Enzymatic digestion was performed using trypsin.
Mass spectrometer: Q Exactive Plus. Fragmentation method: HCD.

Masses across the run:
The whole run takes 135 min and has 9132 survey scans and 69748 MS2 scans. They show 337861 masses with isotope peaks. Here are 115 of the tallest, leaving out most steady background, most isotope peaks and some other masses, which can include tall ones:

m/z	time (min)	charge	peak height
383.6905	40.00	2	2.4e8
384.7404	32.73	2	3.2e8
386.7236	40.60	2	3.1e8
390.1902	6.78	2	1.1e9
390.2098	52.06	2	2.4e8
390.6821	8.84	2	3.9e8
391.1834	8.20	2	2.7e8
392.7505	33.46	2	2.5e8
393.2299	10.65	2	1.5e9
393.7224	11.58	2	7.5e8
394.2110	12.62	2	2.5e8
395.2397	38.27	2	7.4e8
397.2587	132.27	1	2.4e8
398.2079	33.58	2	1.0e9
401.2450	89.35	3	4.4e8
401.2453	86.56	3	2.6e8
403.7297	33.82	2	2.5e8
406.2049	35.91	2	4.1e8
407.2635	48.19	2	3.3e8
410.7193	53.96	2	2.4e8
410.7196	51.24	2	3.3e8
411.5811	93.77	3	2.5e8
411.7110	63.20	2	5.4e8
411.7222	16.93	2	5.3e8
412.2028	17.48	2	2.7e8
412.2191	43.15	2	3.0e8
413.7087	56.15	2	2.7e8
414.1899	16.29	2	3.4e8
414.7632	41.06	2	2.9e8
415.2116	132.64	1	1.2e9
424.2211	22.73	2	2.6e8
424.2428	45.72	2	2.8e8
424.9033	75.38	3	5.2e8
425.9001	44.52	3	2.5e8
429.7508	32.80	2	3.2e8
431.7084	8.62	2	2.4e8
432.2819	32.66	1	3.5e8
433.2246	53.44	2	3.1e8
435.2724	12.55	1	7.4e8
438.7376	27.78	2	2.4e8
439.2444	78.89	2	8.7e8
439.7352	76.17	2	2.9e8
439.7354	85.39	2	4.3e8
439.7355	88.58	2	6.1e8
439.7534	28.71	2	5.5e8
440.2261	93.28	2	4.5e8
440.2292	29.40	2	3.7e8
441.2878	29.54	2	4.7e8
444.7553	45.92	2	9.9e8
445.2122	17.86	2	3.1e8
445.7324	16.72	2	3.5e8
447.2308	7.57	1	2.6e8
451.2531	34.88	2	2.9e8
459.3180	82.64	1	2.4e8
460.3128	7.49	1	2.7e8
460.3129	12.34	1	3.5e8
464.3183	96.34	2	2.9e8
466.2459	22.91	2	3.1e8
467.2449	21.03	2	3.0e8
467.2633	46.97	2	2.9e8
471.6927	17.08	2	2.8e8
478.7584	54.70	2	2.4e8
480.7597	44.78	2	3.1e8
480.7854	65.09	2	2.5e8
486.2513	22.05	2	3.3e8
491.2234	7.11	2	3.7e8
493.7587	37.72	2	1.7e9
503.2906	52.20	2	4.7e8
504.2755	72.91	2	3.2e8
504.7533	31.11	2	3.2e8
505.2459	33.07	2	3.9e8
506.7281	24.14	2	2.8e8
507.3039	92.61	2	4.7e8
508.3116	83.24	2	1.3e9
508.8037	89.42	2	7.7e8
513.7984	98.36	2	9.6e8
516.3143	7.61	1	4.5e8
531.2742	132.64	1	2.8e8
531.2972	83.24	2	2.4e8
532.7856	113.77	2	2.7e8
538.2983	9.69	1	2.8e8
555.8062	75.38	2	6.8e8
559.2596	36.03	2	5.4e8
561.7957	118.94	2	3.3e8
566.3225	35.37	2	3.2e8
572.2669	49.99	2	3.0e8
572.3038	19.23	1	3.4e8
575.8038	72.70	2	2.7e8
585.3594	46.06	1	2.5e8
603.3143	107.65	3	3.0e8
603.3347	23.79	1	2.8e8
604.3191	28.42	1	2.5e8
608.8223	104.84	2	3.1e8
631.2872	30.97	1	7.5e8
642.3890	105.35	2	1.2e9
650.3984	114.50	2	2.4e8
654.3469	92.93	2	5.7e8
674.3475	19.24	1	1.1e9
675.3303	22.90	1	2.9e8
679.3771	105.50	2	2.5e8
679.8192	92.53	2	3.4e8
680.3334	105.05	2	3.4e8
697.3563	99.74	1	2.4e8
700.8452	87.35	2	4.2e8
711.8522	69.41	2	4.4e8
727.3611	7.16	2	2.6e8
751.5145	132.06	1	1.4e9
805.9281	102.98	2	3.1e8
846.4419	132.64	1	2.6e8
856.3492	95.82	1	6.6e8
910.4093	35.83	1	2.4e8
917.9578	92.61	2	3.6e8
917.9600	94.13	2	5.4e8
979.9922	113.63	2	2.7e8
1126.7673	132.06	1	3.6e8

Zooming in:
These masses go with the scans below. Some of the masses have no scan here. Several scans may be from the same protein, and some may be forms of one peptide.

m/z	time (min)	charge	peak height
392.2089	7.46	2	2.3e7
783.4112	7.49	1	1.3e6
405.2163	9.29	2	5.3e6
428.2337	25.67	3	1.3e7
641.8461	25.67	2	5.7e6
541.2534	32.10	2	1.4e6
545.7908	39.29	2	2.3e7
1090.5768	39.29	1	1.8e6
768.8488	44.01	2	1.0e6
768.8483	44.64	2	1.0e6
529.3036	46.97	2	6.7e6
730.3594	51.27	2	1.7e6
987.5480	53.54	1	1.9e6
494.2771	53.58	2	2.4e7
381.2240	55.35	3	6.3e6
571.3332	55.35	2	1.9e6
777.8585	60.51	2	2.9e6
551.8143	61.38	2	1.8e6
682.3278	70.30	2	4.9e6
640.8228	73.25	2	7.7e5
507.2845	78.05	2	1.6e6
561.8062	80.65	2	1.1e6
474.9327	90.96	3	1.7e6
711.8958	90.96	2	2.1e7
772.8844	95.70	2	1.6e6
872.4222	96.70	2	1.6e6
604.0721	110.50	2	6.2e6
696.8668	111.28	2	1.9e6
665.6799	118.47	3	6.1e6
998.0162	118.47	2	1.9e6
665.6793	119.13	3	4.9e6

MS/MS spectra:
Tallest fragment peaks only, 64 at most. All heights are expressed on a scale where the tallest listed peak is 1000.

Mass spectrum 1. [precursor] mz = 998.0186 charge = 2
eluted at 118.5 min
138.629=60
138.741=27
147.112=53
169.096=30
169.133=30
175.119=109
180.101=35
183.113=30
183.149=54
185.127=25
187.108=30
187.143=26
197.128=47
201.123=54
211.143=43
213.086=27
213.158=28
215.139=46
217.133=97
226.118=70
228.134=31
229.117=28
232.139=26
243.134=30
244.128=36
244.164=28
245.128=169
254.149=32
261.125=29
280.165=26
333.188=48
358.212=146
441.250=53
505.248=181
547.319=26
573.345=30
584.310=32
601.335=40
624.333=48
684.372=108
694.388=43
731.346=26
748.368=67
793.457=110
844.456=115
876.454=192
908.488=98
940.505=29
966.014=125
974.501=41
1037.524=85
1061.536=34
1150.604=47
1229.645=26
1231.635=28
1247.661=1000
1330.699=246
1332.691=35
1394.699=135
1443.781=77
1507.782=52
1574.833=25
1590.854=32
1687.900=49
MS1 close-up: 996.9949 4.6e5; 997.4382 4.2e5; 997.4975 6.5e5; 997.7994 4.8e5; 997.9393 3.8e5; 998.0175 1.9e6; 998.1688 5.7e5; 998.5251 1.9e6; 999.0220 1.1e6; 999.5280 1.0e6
Fragment assignments: 175.119 y1; 232.139 y2; 333.188 y3; 547.319 y5; 694.388 y6; 793.457 y7; 908.488 y8; 1037.524 y9; 1150.604 y10; 1247.661 y11; 624.333 y11²⁺; 1394.699 y12; 1507.782 y13; 876.454 y15²⁺; 940.505 y16²⁺; 244.128 b2; 601.335 b5; 748.368 b6; 1229.645 y11-H2O; 1330.699 y12-CH4SO; 1443.781 y13-CH4SO; 1590.854 y14-CH4SO; 1687.900 y15-CH4SO; 844.456 y15-CH4SO²⁺; 226.118 b2-H2O; 584.310 b5-NH3; 684.372 b6-CH4SO; 731.346 b6-NH3; 966.014 p-CH4SO²⁺; 183.149 internal PI-CO; 187.143 internal TI-CO; 197.128 internal TI-H2O; 211.143 internal PI; 215.139 internal TI; 217.133 internal PF-CO; 243.134 internal IE; 245.128 internal PF; 261.125 internal LM(ox); 358.212 internal PFL; 505.248 internal PFLM(ox)
Suggested sequence: DKPFLM(ox)PIEDVFTITGR, almost certain

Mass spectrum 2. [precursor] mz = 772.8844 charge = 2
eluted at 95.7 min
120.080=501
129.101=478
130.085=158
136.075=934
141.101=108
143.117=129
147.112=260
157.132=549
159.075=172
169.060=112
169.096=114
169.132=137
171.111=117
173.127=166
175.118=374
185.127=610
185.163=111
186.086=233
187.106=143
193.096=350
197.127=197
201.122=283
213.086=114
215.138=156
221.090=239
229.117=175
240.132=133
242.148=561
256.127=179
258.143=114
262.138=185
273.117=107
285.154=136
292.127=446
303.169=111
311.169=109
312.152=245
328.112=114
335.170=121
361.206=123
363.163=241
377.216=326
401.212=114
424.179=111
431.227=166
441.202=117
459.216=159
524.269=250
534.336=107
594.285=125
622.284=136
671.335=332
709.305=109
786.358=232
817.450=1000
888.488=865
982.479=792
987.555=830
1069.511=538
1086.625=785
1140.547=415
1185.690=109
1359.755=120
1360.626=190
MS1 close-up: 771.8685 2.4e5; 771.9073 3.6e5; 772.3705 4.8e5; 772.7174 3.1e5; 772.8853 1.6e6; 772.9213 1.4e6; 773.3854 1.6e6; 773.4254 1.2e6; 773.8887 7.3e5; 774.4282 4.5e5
Fragment assignments: 147.112 y1; 262.138 y2; 361.206 y3; 524.269 y4; 671.335 y5; 786.358 y6; 982.479 y8; 1069.511 y9; 1140.547 y10; 1360.626 y12; 185.127 b2; 242.148 b3; 129.101 y1-H2O; 130.085 y1-NH3; 157.132 a2; 256.127 internal ASP; 292.127 internal AGY; 312.152 internal PVD; 363.163 internal AGYA; 622.284 internal PVDFY; 120.080 Imm-F; 136.075 Imm-Y
Suggested sequence: IAGYASPVDFYVDK, almost certain

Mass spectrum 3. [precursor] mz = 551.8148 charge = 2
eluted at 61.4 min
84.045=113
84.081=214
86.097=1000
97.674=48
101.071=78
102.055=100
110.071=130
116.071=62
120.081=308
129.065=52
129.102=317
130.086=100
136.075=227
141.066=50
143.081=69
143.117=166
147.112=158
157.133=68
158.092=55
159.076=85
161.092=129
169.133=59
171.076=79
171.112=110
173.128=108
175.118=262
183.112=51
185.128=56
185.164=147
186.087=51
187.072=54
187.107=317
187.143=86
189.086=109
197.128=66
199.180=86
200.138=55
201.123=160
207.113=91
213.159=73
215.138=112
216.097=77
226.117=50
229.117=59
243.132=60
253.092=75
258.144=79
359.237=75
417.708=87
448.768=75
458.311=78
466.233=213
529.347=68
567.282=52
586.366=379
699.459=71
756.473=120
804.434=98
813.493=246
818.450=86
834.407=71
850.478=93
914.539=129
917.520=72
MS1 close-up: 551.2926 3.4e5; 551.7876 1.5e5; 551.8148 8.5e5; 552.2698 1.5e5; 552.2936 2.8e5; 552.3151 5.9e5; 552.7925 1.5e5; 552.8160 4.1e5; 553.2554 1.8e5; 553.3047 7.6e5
Fragment assignments: 175.118 y1; 359.237 y3; 458.311 y4; 529.347 y5; 586.366 y6; 699.459 y7; 756.473 y8; 813.493 y9; 914.539 y10; 189.086 b2; 158.092 y1-NH3; 448.768 y10-H2O²⁺; 171.076 b2-H2O; 161.092 a2; 216.097 internal TGG; 86.097 Imm-L/I
Suggested sequence: TSTGGLGAVALR, almost certain

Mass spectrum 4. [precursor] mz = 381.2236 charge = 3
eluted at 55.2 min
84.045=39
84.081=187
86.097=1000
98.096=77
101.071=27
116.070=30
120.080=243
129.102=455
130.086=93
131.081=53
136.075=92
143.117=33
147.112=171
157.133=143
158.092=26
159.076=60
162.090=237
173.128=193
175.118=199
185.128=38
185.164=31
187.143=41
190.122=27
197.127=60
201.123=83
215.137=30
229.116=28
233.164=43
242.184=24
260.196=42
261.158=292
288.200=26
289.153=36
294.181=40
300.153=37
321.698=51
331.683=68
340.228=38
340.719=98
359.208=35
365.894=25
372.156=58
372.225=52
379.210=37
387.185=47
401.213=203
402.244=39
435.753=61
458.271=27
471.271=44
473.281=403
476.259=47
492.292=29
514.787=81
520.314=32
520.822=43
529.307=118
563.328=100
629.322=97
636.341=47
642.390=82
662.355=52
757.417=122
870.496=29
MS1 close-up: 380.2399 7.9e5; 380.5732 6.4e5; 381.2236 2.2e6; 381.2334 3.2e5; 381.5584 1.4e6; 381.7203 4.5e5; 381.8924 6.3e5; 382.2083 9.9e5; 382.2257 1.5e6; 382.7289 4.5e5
Fragment assignments: 175.118 y1; 401.213 y3; 529.307 y4; 642.390 y5; 321.698 y5²⁺; 757.417 y6; 379.210 y6²⁺; 870.496 y7; 435.753 y7²⁺; 471.271 y8²⁺; 514.787 y9²⁺; 201.123 b2; 158.092 y1-NH3; 173.128 a2; 300.153 internal ALD; 387.185 internal SALD; 84.045 Imm-E-H2O; 84.081 Imm-K-NH3; 86.097 Imm-L/I
Suggested sequence: LSALDIKPER, almost certain

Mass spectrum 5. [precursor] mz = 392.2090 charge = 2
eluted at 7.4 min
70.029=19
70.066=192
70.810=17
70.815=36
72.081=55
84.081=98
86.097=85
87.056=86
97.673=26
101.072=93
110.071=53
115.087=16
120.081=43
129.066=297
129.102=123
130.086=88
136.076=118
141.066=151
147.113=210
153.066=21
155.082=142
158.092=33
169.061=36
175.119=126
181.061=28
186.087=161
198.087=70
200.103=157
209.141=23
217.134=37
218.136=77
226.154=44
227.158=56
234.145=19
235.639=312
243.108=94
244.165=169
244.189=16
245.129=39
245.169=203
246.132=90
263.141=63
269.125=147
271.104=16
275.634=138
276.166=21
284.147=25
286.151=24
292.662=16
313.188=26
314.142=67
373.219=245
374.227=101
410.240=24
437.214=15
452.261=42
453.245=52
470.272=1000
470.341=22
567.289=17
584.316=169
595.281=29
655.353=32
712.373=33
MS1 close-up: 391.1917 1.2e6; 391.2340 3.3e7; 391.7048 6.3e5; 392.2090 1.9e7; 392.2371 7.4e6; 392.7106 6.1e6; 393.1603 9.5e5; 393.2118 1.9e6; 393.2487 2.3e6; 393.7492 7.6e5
Fragment assignments: 175.119 y1; 276.166 y2; 373.219 y3; 470.272 y4; 235.639 y4²⁺; 584.316 y5; 292.662 y5²⁺; 655.353 y6; 712.373 y7; 129.066 b2; 200.103 b3; 314.142 b4; 158.092 y1-NH3; 452.261 y4-H2O; 453.245 y4-NH3; 567.289 y5-NH3; 284.147 y5-NH3²⁺; 101.072 a2; 286.151 a4; 186.087 internal AN; 243.108 internal GAN; 70.066 Imm-P; 87.056 Imm-N
Suggested sequence: AGANPPTR, almost certain

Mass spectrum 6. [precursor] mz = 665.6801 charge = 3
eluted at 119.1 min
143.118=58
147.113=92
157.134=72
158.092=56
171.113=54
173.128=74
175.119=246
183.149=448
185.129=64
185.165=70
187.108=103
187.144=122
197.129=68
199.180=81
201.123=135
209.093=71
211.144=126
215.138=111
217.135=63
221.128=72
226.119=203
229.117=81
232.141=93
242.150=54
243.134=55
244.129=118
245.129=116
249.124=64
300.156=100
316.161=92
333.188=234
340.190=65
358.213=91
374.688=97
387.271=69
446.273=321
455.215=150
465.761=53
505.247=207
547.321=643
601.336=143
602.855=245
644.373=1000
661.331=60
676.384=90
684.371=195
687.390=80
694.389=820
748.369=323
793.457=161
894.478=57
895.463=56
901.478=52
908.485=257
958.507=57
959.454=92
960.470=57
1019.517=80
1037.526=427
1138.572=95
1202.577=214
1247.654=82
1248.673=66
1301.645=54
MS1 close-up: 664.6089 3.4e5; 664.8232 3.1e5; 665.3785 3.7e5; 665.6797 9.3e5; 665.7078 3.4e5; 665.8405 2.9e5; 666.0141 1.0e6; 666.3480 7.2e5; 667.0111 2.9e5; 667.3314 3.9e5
Same neutral mass as scan 1, at another charge. The peaks in common include scan 1's y2, y3, y5, y6, y7, y8, y9 and y11.
Fragment assignments: 175.119 y1; 232.141 y2; 333.188 y3; 446.273 y4; 547.321 y5; 694.389 y6; 793.457 y7; 908.485 y8; 1037.526 y9; 1247.654 y11; 244.129 b2; 601.336 b5; 748.369 b6; 374.688 b6²⁺; 958.507 b8; 1202.577 b10; 1301.645 b11; 158.092 y1-NH3; 316.161 y3-NH3; 676.384 y6-H2O; 1019.517 y9-H2O; 226.119 b2-H2O; 684.371 b6-CH4SO; 1138.572 b10-CH4SO; 183.149 internal PI-CO; 187.144 internal TI-CO; 197.129 internal TI-H2O; 211.144 internal PI; 215.138 internal TI; 217.135 internal PF-CO; 221.128 internal FT-CO; 243.134 internal IE; 245.129 internal PF; 249.124 internal FT; 340.190 internal PIE; 358.213 internal PFL; 455.215 internal PIED; 505.247 internal PFLM(ox)
Suggested sequence: DKPFLM(ox)PIEDVFTITGR, almost certain

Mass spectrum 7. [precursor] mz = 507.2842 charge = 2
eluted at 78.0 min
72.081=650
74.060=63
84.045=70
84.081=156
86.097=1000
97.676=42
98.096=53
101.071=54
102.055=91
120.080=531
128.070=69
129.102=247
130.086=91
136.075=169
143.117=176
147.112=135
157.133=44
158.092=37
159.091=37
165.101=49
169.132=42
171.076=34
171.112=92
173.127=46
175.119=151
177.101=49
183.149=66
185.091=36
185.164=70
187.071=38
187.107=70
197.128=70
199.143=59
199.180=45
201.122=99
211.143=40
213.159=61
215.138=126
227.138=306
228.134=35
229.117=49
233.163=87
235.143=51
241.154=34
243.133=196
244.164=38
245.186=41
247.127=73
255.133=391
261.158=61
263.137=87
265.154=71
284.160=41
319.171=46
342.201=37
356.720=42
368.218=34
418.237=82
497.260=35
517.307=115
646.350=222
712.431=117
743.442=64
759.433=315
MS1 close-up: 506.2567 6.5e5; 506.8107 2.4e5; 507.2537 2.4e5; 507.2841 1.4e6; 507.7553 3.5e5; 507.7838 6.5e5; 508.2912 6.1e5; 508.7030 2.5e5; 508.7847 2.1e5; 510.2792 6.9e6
Fragment assignments: 175.119 y1; 319.171 y3; 418.237 y4; 517.307 y5; 646.350 y6; 759.433 y7; 255.133 b2; 368.218 b3; 497.260 b4; 158.092 y1-NH3; 98.096 a1; 227.138 a2; 199.143 internal VV; 201.122 internal EV-CO; 215.138 internal EI-CO; 229.117 internal EV; 243.133 internal EI; 342.201 internal IEV; 72.081 Imm-V; 84.045 Imm-E-H2O; 86.097 Imm-L/I; 102.055 Imm-E
Suggested sequence: (+26)-VEIEVVGSR, highly likely

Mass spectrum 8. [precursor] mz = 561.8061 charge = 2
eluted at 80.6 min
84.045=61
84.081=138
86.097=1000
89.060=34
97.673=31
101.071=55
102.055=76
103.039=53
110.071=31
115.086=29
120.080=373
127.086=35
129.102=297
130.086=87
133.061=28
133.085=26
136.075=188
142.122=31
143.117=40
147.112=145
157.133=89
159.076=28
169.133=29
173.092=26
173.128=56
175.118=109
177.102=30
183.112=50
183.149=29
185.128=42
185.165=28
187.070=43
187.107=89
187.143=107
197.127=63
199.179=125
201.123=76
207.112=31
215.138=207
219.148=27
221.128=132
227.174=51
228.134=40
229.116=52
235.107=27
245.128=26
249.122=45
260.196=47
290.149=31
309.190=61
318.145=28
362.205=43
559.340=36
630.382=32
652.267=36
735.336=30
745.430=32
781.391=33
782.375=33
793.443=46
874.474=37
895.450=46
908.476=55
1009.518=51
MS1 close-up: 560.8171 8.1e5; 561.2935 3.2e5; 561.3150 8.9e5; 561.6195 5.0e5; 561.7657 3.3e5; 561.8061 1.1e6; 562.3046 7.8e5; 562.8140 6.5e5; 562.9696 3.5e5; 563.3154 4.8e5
Fragment assignments: 147.112 y1; 260.196 y2; 559.340 y5; 630.382 y6; 793.443 y7; 908.476 y8; 1009.518 y9; 215.138 b2; 129.102 y1-H2O; 130.086 y1-NH3; 197.127 b2-H2O; 187.143 a2; 159.076 internal GE-CO; 187.070 internal GE; 199.179 internal LL-CO; 207.112 internal YA-CO; 227.174 internal LL; 235.107 internal YA; 84.045 Imm-E-H2O; 84.081 Imm-K-NH3; 86.097 Imm-L/I; 102.055 Imm-E; 136.075 Imm-Y
Suggested sequence: ITDYAGELLK, almost certain

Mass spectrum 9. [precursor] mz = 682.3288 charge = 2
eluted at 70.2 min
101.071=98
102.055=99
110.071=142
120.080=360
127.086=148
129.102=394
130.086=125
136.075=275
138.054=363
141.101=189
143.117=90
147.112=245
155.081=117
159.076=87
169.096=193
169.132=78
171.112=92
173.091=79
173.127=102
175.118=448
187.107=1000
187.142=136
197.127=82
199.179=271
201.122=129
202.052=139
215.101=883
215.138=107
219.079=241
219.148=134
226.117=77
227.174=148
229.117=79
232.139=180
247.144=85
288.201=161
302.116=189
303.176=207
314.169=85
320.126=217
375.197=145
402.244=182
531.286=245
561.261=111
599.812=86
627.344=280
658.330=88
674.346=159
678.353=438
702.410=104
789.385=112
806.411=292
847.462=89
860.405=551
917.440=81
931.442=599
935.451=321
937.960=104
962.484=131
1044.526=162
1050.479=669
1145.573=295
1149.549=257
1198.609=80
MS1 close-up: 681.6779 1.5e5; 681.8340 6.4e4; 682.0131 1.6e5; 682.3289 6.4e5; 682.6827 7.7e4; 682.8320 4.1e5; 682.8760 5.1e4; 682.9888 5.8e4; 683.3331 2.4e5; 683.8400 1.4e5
Fragment assignments: 175.118 y1; 375.197 y3; 674.346 y6; 860.405 y8; 931.442 y9; 1044.526 y10; 1145.573 y11; 219.079 b2; 320.126 b3; 561.261 b6; 155.081 b2-CH4SO; 302.116 b3-H2O; 314.169 internal ELA; 102.055 Imm-E
Suggested sequence: AM(ox)TLAGELADAQ(deam)R, highly likely

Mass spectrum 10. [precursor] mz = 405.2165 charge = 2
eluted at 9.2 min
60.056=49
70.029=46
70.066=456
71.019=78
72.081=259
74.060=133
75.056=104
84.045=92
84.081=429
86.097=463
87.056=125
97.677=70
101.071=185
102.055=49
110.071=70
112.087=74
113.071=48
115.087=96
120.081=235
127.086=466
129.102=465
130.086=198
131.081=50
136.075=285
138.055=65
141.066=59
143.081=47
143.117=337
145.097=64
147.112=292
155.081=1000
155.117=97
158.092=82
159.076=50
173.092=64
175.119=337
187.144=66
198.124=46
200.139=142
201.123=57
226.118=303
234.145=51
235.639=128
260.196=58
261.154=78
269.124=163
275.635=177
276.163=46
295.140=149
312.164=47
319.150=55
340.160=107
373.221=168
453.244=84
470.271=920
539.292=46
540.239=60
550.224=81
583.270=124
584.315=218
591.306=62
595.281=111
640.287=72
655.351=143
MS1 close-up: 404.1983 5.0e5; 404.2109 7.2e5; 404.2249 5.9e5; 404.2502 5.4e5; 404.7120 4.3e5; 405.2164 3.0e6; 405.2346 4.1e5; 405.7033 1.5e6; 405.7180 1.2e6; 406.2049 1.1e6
Compared with scan 5, the neutral mass is about 26.01 Da heavier. The peaks in common include that scan's y1, y2, y3, y4, y4²⁺, y5 and y6. Shifted by that mass: scan 5's b2 to 155.081, b3 to 226.118, b4 to 340.160.
Fragment assignments: 175.119 y1; 276.163 y2; 373.221 y3; 470.271 y4; 235.639 y4²⁺; 584.315 y5; 655.351 y6; 155.081 b2; 226.118 b3; 340.160 b4; 158.092 y1-NH3; 453.244 y4-NH3; 127.086 a2; 198.124 a3; 312.164 a4; 70.066 Imm-P; 74.060 Imm-T; 87.056 Imm-N; 112.087 Imm-R-NH3
Suggested sequence: (+26)-AGANPPTR, highly likely

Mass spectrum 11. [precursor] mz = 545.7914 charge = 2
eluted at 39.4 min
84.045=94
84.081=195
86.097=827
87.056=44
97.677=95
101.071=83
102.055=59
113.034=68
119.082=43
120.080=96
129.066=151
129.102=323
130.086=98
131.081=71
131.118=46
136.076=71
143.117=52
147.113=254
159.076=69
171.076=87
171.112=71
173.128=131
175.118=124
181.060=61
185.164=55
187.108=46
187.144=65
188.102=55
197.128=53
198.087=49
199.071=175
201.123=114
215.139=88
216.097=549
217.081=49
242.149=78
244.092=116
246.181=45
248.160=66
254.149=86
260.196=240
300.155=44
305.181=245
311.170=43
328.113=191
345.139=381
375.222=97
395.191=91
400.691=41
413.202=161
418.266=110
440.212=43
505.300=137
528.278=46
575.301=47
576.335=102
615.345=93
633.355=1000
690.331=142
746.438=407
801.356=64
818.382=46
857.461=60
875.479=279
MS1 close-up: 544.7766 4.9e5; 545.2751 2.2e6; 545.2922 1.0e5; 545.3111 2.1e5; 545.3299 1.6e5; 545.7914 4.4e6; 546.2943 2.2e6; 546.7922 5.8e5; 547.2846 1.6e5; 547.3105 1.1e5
Fragment assignments: 147.113 y1; 248.160 y2; 305.181 y3; 418.266 y4; 505.300 y5; 576.335 y6; 633.355 y7; 746.438 y8; 875.479 y9; 216.097 b2; 345.139 b3; 129.102 y1-H2O; 130.086 y1-NH3; 615.345 y7-H2O; 198.087 b2-H2O; 199.071 b2-NH3; 328.113 b3-NH3; 440.212 b4-H2O; 188.102 a2; 101.071 internal GA-CO; 129.066 internal GA; 131.081 internal AS-CO; 143.117 internal LG-CO; 159.076 internal AS; 171.112 internal LG; 173.128 internal SI-CO; 201.123 internal SI; 242.149 internal LGA; 244.092 internal NE; 300.155 internal ELG; 84.045 Imm-E-H2O; 84.081 Imm-K-NH3; 86.097 Imm-L/I; 87.056 Imm-N; 102.055 Imm-E
Suggested sequence: TNELGASIGTK, almost certain

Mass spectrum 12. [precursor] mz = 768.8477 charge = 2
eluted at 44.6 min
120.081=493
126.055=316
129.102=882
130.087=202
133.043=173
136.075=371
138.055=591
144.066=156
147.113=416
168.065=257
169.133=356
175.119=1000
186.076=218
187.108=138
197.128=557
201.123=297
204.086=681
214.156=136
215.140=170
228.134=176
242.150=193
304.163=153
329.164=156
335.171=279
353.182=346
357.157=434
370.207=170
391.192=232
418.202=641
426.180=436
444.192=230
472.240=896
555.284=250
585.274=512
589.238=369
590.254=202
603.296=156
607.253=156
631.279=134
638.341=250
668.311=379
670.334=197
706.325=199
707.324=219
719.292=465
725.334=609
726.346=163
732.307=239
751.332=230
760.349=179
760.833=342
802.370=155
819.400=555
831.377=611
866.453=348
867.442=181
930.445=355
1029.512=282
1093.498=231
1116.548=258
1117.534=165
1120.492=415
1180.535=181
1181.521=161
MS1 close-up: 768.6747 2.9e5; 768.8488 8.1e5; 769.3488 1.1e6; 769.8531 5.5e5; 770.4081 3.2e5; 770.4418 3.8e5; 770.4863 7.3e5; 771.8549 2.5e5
Fragment assignments: 175.119 y1; 304.163 y2; 391.192 y3; 585.274 y5; 732.307 y6; 831.377 y7; 930.445 y8; 1093.498 y9; 1180.535 y10; 197.128 b2; 357.157 b3; 444.192 b4; 607.253 b5; 706.325 b6; 668.311 y6-CH4SO; 866.453 y8-CH4SO; 1029.512 y9-CH4SO; 1116.548 y10-CH4SO; 426.180 b4-H2O; 589.238 b5-H2O; 169.133 a2; 329.164 a3; 760.349 p-NH3²⁺; 133.043 Imm-C(cam); 136.075 Imm-Y
Suggested sequence: (+26)-LGC(cam)SYVVM(ox)GHSER, highly likely

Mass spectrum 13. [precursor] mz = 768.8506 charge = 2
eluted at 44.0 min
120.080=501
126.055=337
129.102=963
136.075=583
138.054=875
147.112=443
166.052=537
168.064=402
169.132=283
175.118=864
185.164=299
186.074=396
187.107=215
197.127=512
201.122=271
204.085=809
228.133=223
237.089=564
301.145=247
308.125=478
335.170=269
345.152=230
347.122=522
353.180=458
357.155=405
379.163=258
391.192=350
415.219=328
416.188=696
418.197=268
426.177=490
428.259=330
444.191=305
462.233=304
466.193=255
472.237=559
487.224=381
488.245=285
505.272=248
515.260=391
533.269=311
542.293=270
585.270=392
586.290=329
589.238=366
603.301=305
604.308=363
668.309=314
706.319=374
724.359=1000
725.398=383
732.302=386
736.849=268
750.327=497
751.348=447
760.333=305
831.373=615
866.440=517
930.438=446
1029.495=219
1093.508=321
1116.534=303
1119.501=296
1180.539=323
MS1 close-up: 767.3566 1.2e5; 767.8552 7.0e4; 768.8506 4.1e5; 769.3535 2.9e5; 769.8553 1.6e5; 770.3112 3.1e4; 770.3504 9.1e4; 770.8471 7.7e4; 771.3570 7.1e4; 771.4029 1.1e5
Same precursor as scan 12. The peaks in common include scan 12's y1, y3, y5, y6, y7, y8, y9 and y10.
Fragment assignments: 175.118 y1; 391.192 y3; 585.270 y5; 732.302 y6; 831.373 y7; 416.188 y7²⁺; 930.438 y8; 1093.508 y9; 1180.539 y10; 197.127 b2; 357.155 b3; 444.191 b4; 706.319 b6; 668.309 y6-CH4SO; 866.440 y8-CH4SO; 1116.534 y10-CH4SO; 426.177 b4-H2O; 589.238 b5-H2O; 169.132 a2; 736.849 p-CH4SO²⁺; 760.333 p-NH3²⁺; 136.075 Imm-Y
Suggested sequence: (+26)-LGC(cam)SYVVM(ox)GHSER, highly likely

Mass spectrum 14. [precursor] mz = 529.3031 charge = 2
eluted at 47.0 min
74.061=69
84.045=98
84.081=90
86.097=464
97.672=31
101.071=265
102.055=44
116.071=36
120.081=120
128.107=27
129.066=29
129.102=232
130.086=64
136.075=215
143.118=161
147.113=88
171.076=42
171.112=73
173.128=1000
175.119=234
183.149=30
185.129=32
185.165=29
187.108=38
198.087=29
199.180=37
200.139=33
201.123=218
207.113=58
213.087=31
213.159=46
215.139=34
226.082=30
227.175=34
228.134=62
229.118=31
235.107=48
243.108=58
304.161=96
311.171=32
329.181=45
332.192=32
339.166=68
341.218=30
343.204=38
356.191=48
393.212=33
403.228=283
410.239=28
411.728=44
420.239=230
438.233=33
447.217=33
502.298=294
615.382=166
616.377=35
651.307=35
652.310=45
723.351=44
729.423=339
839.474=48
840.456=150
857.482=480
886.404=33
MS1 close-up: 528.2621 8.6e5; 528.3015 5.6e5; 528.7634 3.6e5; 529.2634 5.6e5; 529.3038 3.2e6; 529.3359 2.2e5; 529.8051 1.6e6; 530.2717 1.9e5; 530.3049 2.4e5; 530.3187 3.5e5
Fragment assignments: 175.119 y1; 304.161 y2; 403.228 y3; 502.298 y4; 615.382 y5; 729.423 y6; 857.482 y7; 201.123 b2; 329.181 b3; 839.474 y7-H2O; 840.456 y7-NH3; 420.239 y7-H2O²⁺; 311.171 b3-H2O; 74.061 a1; 173.128 a2; 185.165 internal LV-CO; 200.139 internal VQ-CO; 213.159 internal LV; 228.134 internal VQ; 229.118 internal VE; 243.108 internal QN; 356.191 internal QNL; 84.045 Imm-E-H2O; 86.097 Imm-L/I; 101.071 Imm-Q; 102.055 Imm-E
Suggested sequence: TVQNLVVER, almost certain

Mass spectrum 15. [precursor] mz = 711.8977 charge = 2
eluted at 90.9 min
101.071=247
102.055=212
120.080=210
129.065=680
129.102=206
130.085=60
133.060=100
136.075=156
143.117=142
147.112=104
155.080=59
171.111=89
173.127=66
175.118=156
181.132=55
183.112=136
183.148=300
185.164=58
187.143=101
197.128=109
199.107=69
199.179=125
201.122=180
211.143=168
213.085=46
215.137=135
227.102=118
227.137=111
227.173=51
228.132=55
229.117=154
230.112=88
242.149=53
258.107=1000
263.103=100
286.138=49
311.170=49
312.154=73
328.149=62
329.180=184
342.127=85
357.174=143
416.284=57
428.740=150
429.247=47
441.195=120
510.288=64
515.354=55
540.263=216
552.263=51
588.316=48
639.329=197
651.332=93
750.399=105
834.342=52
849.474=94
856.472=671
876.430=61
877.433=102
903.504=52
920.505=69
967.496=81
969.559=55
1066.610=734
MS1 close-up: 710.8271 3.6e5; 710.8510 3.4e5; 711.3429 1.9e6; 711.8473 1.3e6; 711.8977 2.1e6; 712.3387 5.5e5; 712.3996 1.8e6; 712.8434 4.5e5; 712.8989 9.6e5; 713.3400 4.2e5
Fragment assignments: 147.112 y1; 416.284 y4; 515.354 y5; 856.472 y8; 428.740 y8²⁺; 969.559 y9; 1066.610 y10; 129.065 b2; 258.107 b3; 357.174 b4; 129.102 y1-H2O; 130.085 y1-NH3; 201.122 y2-NH3; 101.071 a2; 230.112 a3; 329.180 a4; 143.117 internal VA-CO; 171.111 internal VA; 183.148 internal PI-CO; 197.128 internal VP; 199.107 internal PE-CO; 211.143 internal PI; 227.102 internal PE; 229.117 internal EV; 342.127 internal PED; 441.195 internal PEDV; 540.263 internal PEDVV; 552.263 internal PIPED; 639.329 internal PEDVVV; 651.332 internal PIPEDV; 102.055 Imm-E
Suggested sequence: GAEVPIPEDVVVAK, almost certain

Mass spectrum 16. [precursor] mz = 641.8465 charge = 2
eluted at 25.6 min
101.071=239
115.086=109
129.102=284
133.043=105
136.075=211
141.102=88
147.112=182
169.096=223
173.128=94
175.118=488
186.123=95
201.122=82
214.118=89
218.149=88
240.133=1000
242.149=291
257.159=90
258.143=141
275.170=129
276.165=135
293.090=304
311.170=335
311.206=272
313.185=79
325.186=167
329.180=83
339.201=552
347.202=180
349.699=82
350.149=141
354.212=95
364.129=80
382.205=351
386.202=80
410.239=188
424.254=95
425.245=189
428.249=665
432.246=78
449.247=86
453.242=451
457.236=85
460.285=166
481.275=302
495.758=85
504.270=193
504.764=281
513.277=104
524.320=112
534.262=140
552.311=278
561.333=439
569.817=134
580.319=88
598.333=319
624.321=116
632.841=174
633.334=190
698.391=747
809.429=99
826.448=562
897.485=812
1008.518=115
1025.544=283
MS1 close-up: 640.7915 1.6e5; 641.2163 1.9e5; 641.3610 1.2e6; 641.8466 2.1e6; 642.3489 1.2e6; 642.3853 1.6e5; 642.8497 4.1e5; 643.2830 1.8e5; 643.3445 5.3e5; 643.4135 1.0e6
Fragment assignments: 175.118 y1; 276.165 y2; 347.202 y3; 460.285 y4; 561.333 y5; 698.391 y6; 349.699 y6²⁺; 826.448 y7; 897.485 y8; 449.247 y8²⁺; 1025.544 y9; 513.277 y9²⁺; 569.817 y10²⁺; 258.143 b3; 386.202 b4; 457.236 b5; 809.429 y7-NH3; 1008.518 y9-NH3; 504.764 y9-NH3²⁺; 240.133 b3-H2O; 632.841 p-H2O²⁺; 633.334 p-NH3²⁺; 173.128 internal SL-CO; 201.122 internal SL; 242.149 internal LQ; 311.170 internal SLQ-H2O; 313.185 internal LQA; 329.180 internal SLQ; 101.071 Imm-Q
Suggested sequence: GSLQAQHTLATR, almost certain

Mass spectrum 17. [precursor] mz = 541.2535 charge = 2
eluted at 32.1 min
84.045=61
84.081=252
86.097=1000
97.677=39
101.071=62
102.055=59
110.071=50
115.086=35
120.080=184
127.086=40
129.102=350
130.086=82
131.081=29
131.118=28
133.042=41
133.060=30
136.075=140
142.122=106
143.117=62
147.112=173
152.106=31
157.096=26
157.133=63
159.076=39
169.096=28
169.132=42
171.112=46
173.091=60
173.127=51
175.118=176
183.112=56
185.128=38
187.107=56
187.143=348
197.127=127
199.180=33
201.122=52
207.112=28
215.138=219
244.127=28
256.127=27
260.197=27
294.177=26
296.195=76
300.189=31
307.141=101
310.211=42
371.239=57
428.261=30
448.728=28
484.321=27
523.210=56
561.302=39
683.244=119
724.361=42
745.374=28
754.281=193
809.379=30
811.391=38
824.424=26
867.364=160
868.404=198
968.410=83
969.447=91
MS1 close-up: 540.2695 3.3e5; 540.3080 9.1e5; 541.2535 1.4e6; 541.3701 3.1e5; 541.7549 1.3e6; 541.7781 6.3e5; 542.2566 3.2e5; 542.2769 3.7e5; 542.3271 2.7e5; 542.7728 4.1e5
Fragment assignments: 147.112 y1; 307.141 y2; 523.210 y4; 683.244 y5; 754.281 y6; 867.364 y7; 968.410 y8; 215.138 b2; 129.102 y1-H2O; 130.086 y1-NH3; 197.127 b2-H2O; 310.211 b3-H2O; 187.143 a2; 157.133 internal LA-CO; 185.128 internal LA; 84.045 Imm-E-H2O; 84.081 Imm-K-NH3; 86.097 Imm-L/I; 102.055 Imm-E; 133.042 Imm-C(cam)
Suggested sequence: ITLAC(cam)SEC(cam)K, almost certain

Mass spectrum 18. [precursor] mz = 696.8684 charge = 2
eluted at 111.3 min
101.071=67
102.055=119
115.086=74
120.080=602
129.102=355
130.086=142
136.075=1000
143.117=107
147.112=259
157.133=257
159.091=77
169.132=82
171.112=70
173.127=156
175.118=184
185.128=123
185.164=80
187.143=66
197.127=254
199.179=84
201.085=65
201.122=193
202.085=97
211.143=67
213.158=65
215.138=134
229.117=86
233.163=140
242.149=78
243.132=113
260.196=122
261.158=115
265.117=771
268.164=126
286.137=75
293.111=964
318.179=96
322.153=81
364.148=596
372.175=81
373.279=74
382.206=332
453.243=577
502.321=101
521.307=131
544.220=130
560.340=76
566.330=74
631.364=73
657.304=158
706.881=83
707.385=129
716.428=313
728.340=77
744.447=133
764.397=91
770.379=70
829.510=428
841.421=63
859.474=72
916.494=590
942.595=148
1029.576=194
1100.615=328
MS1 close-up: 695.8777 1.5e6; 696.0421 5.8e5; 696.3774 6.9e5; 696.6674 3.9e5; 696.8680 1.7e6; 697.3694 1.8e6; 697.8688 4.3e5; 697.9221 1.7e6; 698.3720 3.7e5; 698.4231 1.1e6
Fragment assignments: 147.112 y1; 260.196 y2; 373.279 y3; 502.321 y4; 631.364 y5; 744.447 y6; 859.474 y7; 916.494 y8; 1029.576 y9; 1100.615 y10; 293.111 b2; 364.148 b3; 129.102 y1-H2O; 130.086 y1-NH3; 265.117 a2; 143.117 internal IG-CO; 157.133 internal AI-CO; 171.112 internal IG; 185.128 internal AI; 201.085 internal EA; 201.122 internal N(deam)L-CO; 215.138 internal LE-CO; 229.117 internal N(deam)L; 242.149 internal AIG; 243.132 internal LE; 286.137 internal IGN(deam); 372.175 internal LEE; 102.055 Imm-E; 136.075 Imm-Y
Suggested sequence: YEAIGN(deam)LEEILK, almost certain

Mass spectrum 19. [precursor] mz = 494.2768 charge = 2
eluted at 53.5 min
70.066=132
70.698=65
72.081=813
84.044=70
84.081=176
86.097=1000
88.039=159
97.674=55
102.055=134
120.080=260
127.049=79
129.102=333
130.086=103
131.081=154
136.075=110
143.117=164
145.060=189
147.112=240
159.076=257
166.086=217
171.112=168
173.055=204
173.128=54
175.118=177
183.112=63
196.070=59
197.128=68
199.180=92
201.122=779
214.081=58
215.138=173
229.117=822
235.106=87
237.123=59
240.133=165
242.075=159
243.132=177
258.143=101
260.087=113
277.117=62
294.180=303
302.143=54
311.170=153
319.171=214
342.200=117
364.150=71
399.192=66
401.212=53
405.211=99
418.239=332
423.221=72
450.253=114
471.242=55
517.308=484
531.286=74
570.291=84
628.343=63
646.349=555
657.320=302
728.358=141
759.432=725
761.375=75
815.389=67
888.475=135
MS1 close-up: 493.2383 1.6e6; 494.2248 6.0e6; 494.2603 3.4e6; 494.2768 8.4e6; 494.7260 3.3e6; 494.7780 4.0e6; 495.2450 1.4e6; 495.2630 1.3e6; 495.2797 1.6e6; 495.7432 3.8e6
Relative to scan 7, the neutral mass is about 26.01 Da lighter. Recurring here: scan 7's y1, y3, y4, y5, y6 and y7. Shifted by that mass: scan 7's b2 to 229.117, b3 to 342.200, b4 to 471.242.
Fragment assignments: 175.118 y1; 319.171 y3; 418.239 y4; 517.308 y5; 646.349 y6; 759.432 y7; 888.475 y8; 229.117 b2; 342.200 b3; 471.242 b4; 302.143 y3-NH3; 401.212 y4-NH3; 628.343 y6-H2O; 201.122 a2; 127.049 internal GS-H2O; 145.060 internal GS; 215.138 internal EI-CO; 243.132 internal EI; 72.081 Imm-V; 84.044 Imm-E-H2O; 86.097 Imm-L/I; 102.055 Imm-E
Suggested sequence: VEIEVVGSR, almost certain

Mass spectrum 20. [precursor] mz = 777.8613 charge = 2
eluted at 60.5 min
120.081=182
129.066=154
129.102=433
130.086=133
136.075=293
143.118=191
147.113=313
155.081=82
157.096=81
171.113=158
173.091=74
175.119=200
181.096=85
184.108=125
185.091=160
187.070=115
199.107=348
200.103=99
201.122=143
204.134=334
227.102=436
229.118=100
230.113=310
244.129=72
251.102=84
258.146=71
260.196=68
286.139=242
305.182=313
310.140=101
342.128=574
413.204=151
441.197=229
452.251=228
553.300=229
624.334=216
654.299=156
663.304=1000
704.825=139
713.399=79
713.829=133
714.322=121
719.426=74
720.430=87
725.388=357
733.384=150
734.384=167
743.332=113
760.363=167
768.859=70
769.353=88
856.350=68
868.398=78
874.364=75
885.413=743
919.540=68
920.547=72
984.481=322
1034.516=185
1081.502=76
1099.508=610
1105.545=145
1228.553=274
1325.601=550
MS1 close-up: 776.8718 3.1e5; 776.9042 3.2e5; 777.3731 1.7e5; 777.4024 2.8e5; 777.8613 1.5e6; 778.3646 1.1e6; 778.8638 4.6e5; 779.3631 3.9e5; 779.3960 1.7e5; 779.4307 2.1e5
Fragment assignments: 147.113 y1; 204.134 y2; 305.182 y3; 452.251 y4; 553.300 y5; 624.334 y6; 725.388 y7; 885.413 y8; 984.481 y9; 1099.508 y10; 1228.553 y11; 1325.601 y12; 663.304 y12²⁺; 713.829 y13²⁺; 129.066 b2; 230.113 b3; 129.102 y1-H2O; 130.086 y1-NH3; 1081.502 y10-H2O; 654.299 y12-H2O²⁺; 704.825 y13-H2O²⁺; 768.859 p-H2O²⁺; 155.081 internal AT-H2O; 171.113 internal TP-CO; 173.091 internal AT; 181.096 internal TP-H2O; 199.107 internal TP; 227.102 internal PE; 342.128 internal PED; 441.197 internal PEDV; 120.081 Imm-F
Suggested sequence: GATPEDVC(cam)TATFTGK, almost certain

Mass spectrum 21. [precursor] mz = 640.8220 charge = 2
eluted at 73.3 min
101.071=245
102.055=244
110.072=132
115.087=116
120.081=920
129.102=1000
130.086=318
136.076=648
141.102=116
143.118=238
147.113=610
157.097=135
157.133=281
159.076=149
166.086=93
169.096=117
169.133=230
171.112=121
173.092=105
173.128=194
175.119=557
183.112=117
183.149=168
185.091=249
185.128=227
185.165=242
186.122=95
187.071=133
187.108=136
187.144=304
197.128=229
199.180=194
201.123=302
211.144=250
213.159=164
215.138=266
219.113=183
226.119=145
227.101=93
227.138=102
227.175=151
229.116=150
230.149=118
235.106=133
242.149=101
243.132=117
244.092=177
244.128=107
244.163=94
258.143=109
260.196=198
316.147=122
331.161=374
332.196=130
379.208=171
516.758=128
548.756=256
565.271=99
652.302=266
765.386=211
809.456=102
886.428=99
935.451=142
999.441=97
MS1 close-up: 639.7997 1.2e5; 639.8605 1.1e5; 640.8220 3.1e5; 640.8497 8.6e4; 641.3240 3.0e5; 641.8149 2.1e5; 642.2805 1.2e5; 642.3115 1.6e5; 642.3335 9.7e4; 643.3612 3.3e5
Fragment assignments: 175.119 y1; 379.208 y3; 565.271 y5; 652.302 y6; 765.386 y7; 548.756 y10²⁺; 185.128 b2; 935.451 y9-CH4SO; 516.758 y10-CH4SO²⁺; 157.133 a2; 120.081 Imm-F
Suggested sequence: IAPSM(ox)LSADFGR, almost certain

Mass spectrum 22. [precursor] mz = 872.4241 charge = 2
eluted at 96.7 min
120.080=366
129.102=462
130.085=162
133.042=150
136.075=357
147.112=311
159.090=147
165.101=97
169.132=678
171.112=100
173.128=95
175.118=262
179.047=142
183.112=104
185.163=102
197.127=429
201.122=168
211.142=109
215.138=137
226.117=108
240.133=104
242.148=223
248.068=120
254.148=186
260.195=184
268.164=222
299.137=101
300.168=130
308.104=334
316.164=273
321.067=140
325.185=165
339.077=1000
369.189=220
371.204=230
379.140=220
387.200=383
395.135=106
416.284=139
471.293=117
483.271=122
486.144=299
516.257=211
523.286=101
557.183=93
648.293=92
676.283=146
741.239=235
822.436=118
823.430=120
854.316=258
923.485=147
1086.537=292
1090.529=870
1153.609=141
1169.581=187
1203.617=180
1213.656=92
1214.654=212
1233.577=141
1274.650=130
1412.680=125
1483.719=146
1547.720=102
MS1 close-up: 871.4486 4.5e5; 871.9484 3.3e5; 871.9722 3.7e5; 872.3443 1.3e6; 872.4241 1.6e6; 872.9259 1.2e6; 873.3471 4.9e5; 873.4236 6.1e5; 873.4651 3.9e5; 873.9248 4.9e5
Fragment assignments: 147.112 y1; 260.195 y2; 416.284 y4; 822.436 y7; 923.485 y8; 1086.537 y9; 1233.577 y10; 1547.720 y13; 197.127 b2; 268.164 b3; 325.185 b4; 129.102 y1-H2O; 130.085 y1-NH3; 1169.581 y10-CH4SO; 1412.680 y12-CH4SO; 1483.719 y13-CH4SO; 169.132 a2; 136.075 Imm-Y; 159.090 Imm-W
Suggested sequence: PVAGWM(ox)YTNYEGVLK, almost certain

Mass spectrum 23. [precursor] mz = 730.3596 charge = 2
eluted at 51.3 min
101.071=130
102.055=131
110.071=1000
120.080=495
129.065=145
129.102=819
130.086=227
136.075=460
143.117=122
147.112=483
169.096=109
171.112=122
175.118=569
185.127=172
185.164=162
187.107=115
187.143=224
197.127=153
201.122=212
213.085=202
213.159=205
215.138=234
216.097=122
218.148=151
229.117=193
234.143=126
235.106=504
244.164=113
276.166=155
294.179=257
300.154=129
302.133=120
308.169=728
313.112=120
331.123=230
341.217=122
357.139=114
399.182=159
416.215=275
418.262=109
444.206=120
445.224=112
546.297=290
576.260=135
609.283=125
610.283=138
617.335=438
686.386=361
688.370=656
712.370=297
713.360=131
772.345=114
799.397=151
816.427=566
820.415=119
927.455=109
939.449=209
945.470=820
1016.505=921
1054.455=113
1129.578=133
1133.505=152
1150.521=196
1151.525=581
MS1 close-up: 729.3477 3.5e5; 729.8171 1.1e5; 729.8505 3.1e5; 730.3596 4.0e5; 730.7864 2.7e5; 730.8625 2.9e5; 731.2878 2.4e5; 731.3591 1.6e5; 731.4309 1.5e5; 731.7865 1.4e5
Fragment assignments: 175.118 y1; 276.166 y2; 546.297 y5; 617.335 y6; 688.370 y7; 816.427 y8; 945.470 y9; 1016.505 y10; 129.065 b2; 216.097 b3; 331.123 b4; 444.206 b5; 772.345 b8; 799.397 y8-NH3; 927.455 y9-H2O; 313.112 b4-H2O; 101.071 a2; 416.215 a5; 300.154 internal DLA; 102.055 Imm-E
Suggested sequence: AGSDLAEQAAGNVTR, almost certain

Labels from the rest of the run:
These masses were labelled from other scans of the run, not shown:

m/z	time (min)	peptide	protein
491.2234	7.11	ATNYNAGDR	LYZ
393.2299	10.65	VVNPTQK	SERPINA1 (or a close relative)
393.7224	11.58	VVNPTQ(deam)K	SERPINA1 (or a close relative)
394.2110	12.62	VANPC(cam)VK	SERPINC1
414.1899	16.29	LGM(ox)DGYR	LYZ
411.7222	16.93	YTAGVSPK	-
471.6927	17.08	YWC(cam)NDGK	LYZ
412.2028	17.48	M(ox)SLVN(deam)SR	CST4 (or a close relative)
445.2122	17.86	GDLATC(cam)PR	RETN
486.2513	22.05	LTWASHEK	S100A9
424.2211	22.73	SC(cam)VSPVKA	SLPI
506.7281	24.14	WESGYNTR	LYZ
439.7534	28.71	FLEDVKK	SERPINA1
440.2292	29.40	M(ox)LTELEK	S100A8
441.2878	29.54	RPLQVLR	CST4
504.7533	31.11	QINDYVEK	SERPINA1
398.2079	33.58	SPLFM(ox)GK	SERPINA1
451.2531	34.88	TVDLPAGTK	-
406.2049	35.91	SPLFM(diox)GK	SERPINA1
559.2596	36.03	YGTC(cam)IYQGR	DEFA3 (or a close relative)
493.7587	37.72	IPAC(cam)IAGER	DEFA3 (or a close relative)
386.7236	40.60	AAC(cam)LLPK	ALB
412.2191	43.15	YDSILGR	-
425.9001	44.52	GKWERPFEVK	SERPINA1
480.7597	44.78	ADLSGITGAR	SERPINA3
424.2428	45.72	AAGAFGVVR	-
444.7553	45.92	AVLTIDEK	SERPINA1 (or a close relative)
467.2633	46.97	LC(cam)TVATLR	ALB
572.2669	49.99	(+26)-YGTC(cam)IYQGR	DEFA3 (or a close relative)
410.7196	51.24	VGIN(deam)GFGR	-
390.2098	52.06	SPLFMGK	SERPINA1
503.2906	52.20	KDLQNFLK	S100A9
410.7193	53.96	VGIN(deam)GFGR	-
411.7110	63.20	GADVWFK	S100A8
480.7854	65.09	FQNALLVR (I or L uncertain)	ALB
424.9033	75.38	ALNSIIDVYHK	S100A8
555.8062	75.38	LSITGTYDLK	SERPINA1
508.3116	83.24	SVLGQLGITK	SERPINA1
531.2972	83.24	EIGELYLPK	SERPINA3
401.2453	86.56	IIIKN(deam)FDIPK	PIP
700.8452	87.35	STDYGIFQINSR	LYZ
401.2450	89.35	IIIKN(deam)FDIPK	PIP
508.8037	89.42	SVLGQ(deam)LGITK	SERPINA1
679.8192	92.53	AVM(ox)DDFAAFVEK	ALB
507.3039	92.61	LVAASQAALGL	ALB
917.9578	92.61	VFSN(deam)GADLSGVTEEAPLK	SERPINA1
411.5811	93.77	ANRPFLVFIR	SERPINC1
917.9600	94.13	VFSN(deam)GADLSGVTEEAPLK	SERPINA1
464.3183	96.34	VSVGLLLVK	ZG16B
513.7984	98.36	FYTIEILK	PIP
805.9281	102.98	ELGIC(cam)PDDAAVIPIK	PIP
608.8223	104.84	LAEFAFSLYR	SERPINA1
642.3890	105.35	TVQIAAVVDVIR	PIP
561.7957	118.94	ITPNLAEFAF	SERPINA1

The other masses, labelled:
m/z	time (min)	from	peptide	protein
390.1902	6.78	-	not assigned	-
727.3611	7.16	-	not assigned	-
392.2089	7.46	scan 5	AGANPPTR	-
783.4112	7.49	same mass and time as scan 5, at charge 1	AGANPPTR	-
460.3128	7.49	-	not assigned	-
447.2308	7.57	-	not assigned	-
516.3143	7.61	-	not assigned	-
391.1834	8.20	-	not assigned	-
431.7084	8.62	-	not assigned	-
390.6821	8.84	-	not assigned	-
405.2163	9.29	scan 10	(+26)-AGANPPTR	-
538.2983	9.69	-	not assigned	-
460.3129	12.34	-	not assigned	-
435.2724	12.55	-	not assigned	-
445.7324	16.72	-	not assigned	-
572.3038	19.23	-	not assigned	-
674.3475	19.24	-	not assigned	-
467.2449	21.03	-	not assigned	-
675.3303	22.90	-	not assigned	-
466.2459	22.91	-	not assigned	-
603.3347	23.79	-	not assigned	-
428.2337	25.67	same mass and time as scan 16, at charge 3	GSLQAQHTLATR	-
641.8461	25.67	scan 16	GSLQAQHTLATR	-
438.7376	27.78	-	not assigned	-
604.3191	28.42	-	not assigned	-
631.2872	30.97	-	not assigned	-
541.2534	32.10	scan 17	ITLAC(cam)SEC(cam)K	-
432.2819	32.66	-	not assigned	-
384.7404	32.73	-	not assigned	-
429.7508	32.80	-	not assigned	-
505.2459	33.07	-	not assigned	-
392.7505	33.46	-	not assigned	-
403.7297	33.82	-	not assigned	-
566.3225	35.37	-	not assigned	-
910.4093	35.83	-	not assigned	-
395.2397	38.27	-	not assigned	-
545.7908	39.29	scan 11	TNELGASIGTK	-
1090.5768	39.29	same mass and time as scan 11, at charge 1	TNELGASIGTK	-
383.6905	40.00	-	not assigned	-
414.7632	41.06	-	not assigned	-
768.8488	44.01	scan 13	(+26)-LGC(cam)SYVVM(ox)GHSER	-
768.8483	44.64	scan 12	(+26)-LGC(cam)SYVVM(ox)GHSER	-
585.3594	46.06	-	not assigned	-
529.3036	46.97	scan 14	TVQNLVVER	-
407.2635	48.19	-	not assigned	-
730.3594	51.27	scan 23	AGSDLAEQAAGNVTR	-
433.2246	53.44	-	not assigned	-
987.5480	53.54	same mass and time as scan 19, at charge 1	VEIEVVGSR	-
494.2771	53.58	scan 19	VEIEVVGSR	-
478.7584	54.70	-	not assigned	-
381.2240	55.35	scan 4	LSALDIKPER	-
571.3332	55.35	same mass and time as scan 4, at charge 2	LSALDIKPER	-
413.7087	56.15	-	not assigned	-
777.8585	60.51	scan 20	GATPEDVC(cam)TATFTGK	-
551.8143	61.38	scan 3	TSTGGLGAVALR	-
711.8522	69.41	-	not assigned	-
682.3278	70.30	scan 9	AM(ox)TLAGELADAQ(deam)R	-
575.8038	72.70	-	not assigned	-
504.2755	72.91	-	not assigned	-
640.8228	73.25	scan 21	IAPSM(ox)LSADFGR	-
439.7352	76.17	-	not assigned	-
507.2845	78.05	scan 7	(+26)-VEIEVVGSR	-
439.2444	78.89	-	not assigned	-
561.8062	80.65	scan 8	ITDYAGELLK	-
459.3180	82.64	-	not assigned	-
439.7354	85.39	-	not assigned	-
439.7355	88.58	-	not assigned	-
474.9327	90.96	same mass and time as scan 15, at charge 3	GAEVPIPEDVVVAK	-
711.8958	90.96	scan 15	GAEVPIPEDVVVAK	-
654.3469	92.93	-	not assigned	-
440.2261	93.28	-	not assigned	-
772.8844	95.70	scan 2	IAGYASPVDFYVDK	-
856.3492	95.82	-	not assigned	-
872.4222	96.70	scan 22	PVAGWM(ox)YTNYEGVLK	-
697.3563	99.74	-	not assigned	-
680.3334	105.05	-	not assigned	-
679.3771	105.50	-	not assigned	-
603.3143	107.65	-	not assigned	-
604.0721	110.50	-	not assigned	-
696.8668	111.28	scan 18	YEAIGN(deam)LEEILK	-
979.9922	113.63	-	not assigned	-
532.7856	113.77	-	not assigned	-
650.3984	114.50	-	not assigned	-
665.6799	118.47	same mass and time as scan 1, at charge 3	DKPFLM(ox)PIEDVFTITGR	-
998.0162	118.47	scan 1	DKPFLM(ox)PIEDVFTITGR	-
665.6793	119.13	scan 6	DKPFLM(ox)PIEDVFTITGR	-
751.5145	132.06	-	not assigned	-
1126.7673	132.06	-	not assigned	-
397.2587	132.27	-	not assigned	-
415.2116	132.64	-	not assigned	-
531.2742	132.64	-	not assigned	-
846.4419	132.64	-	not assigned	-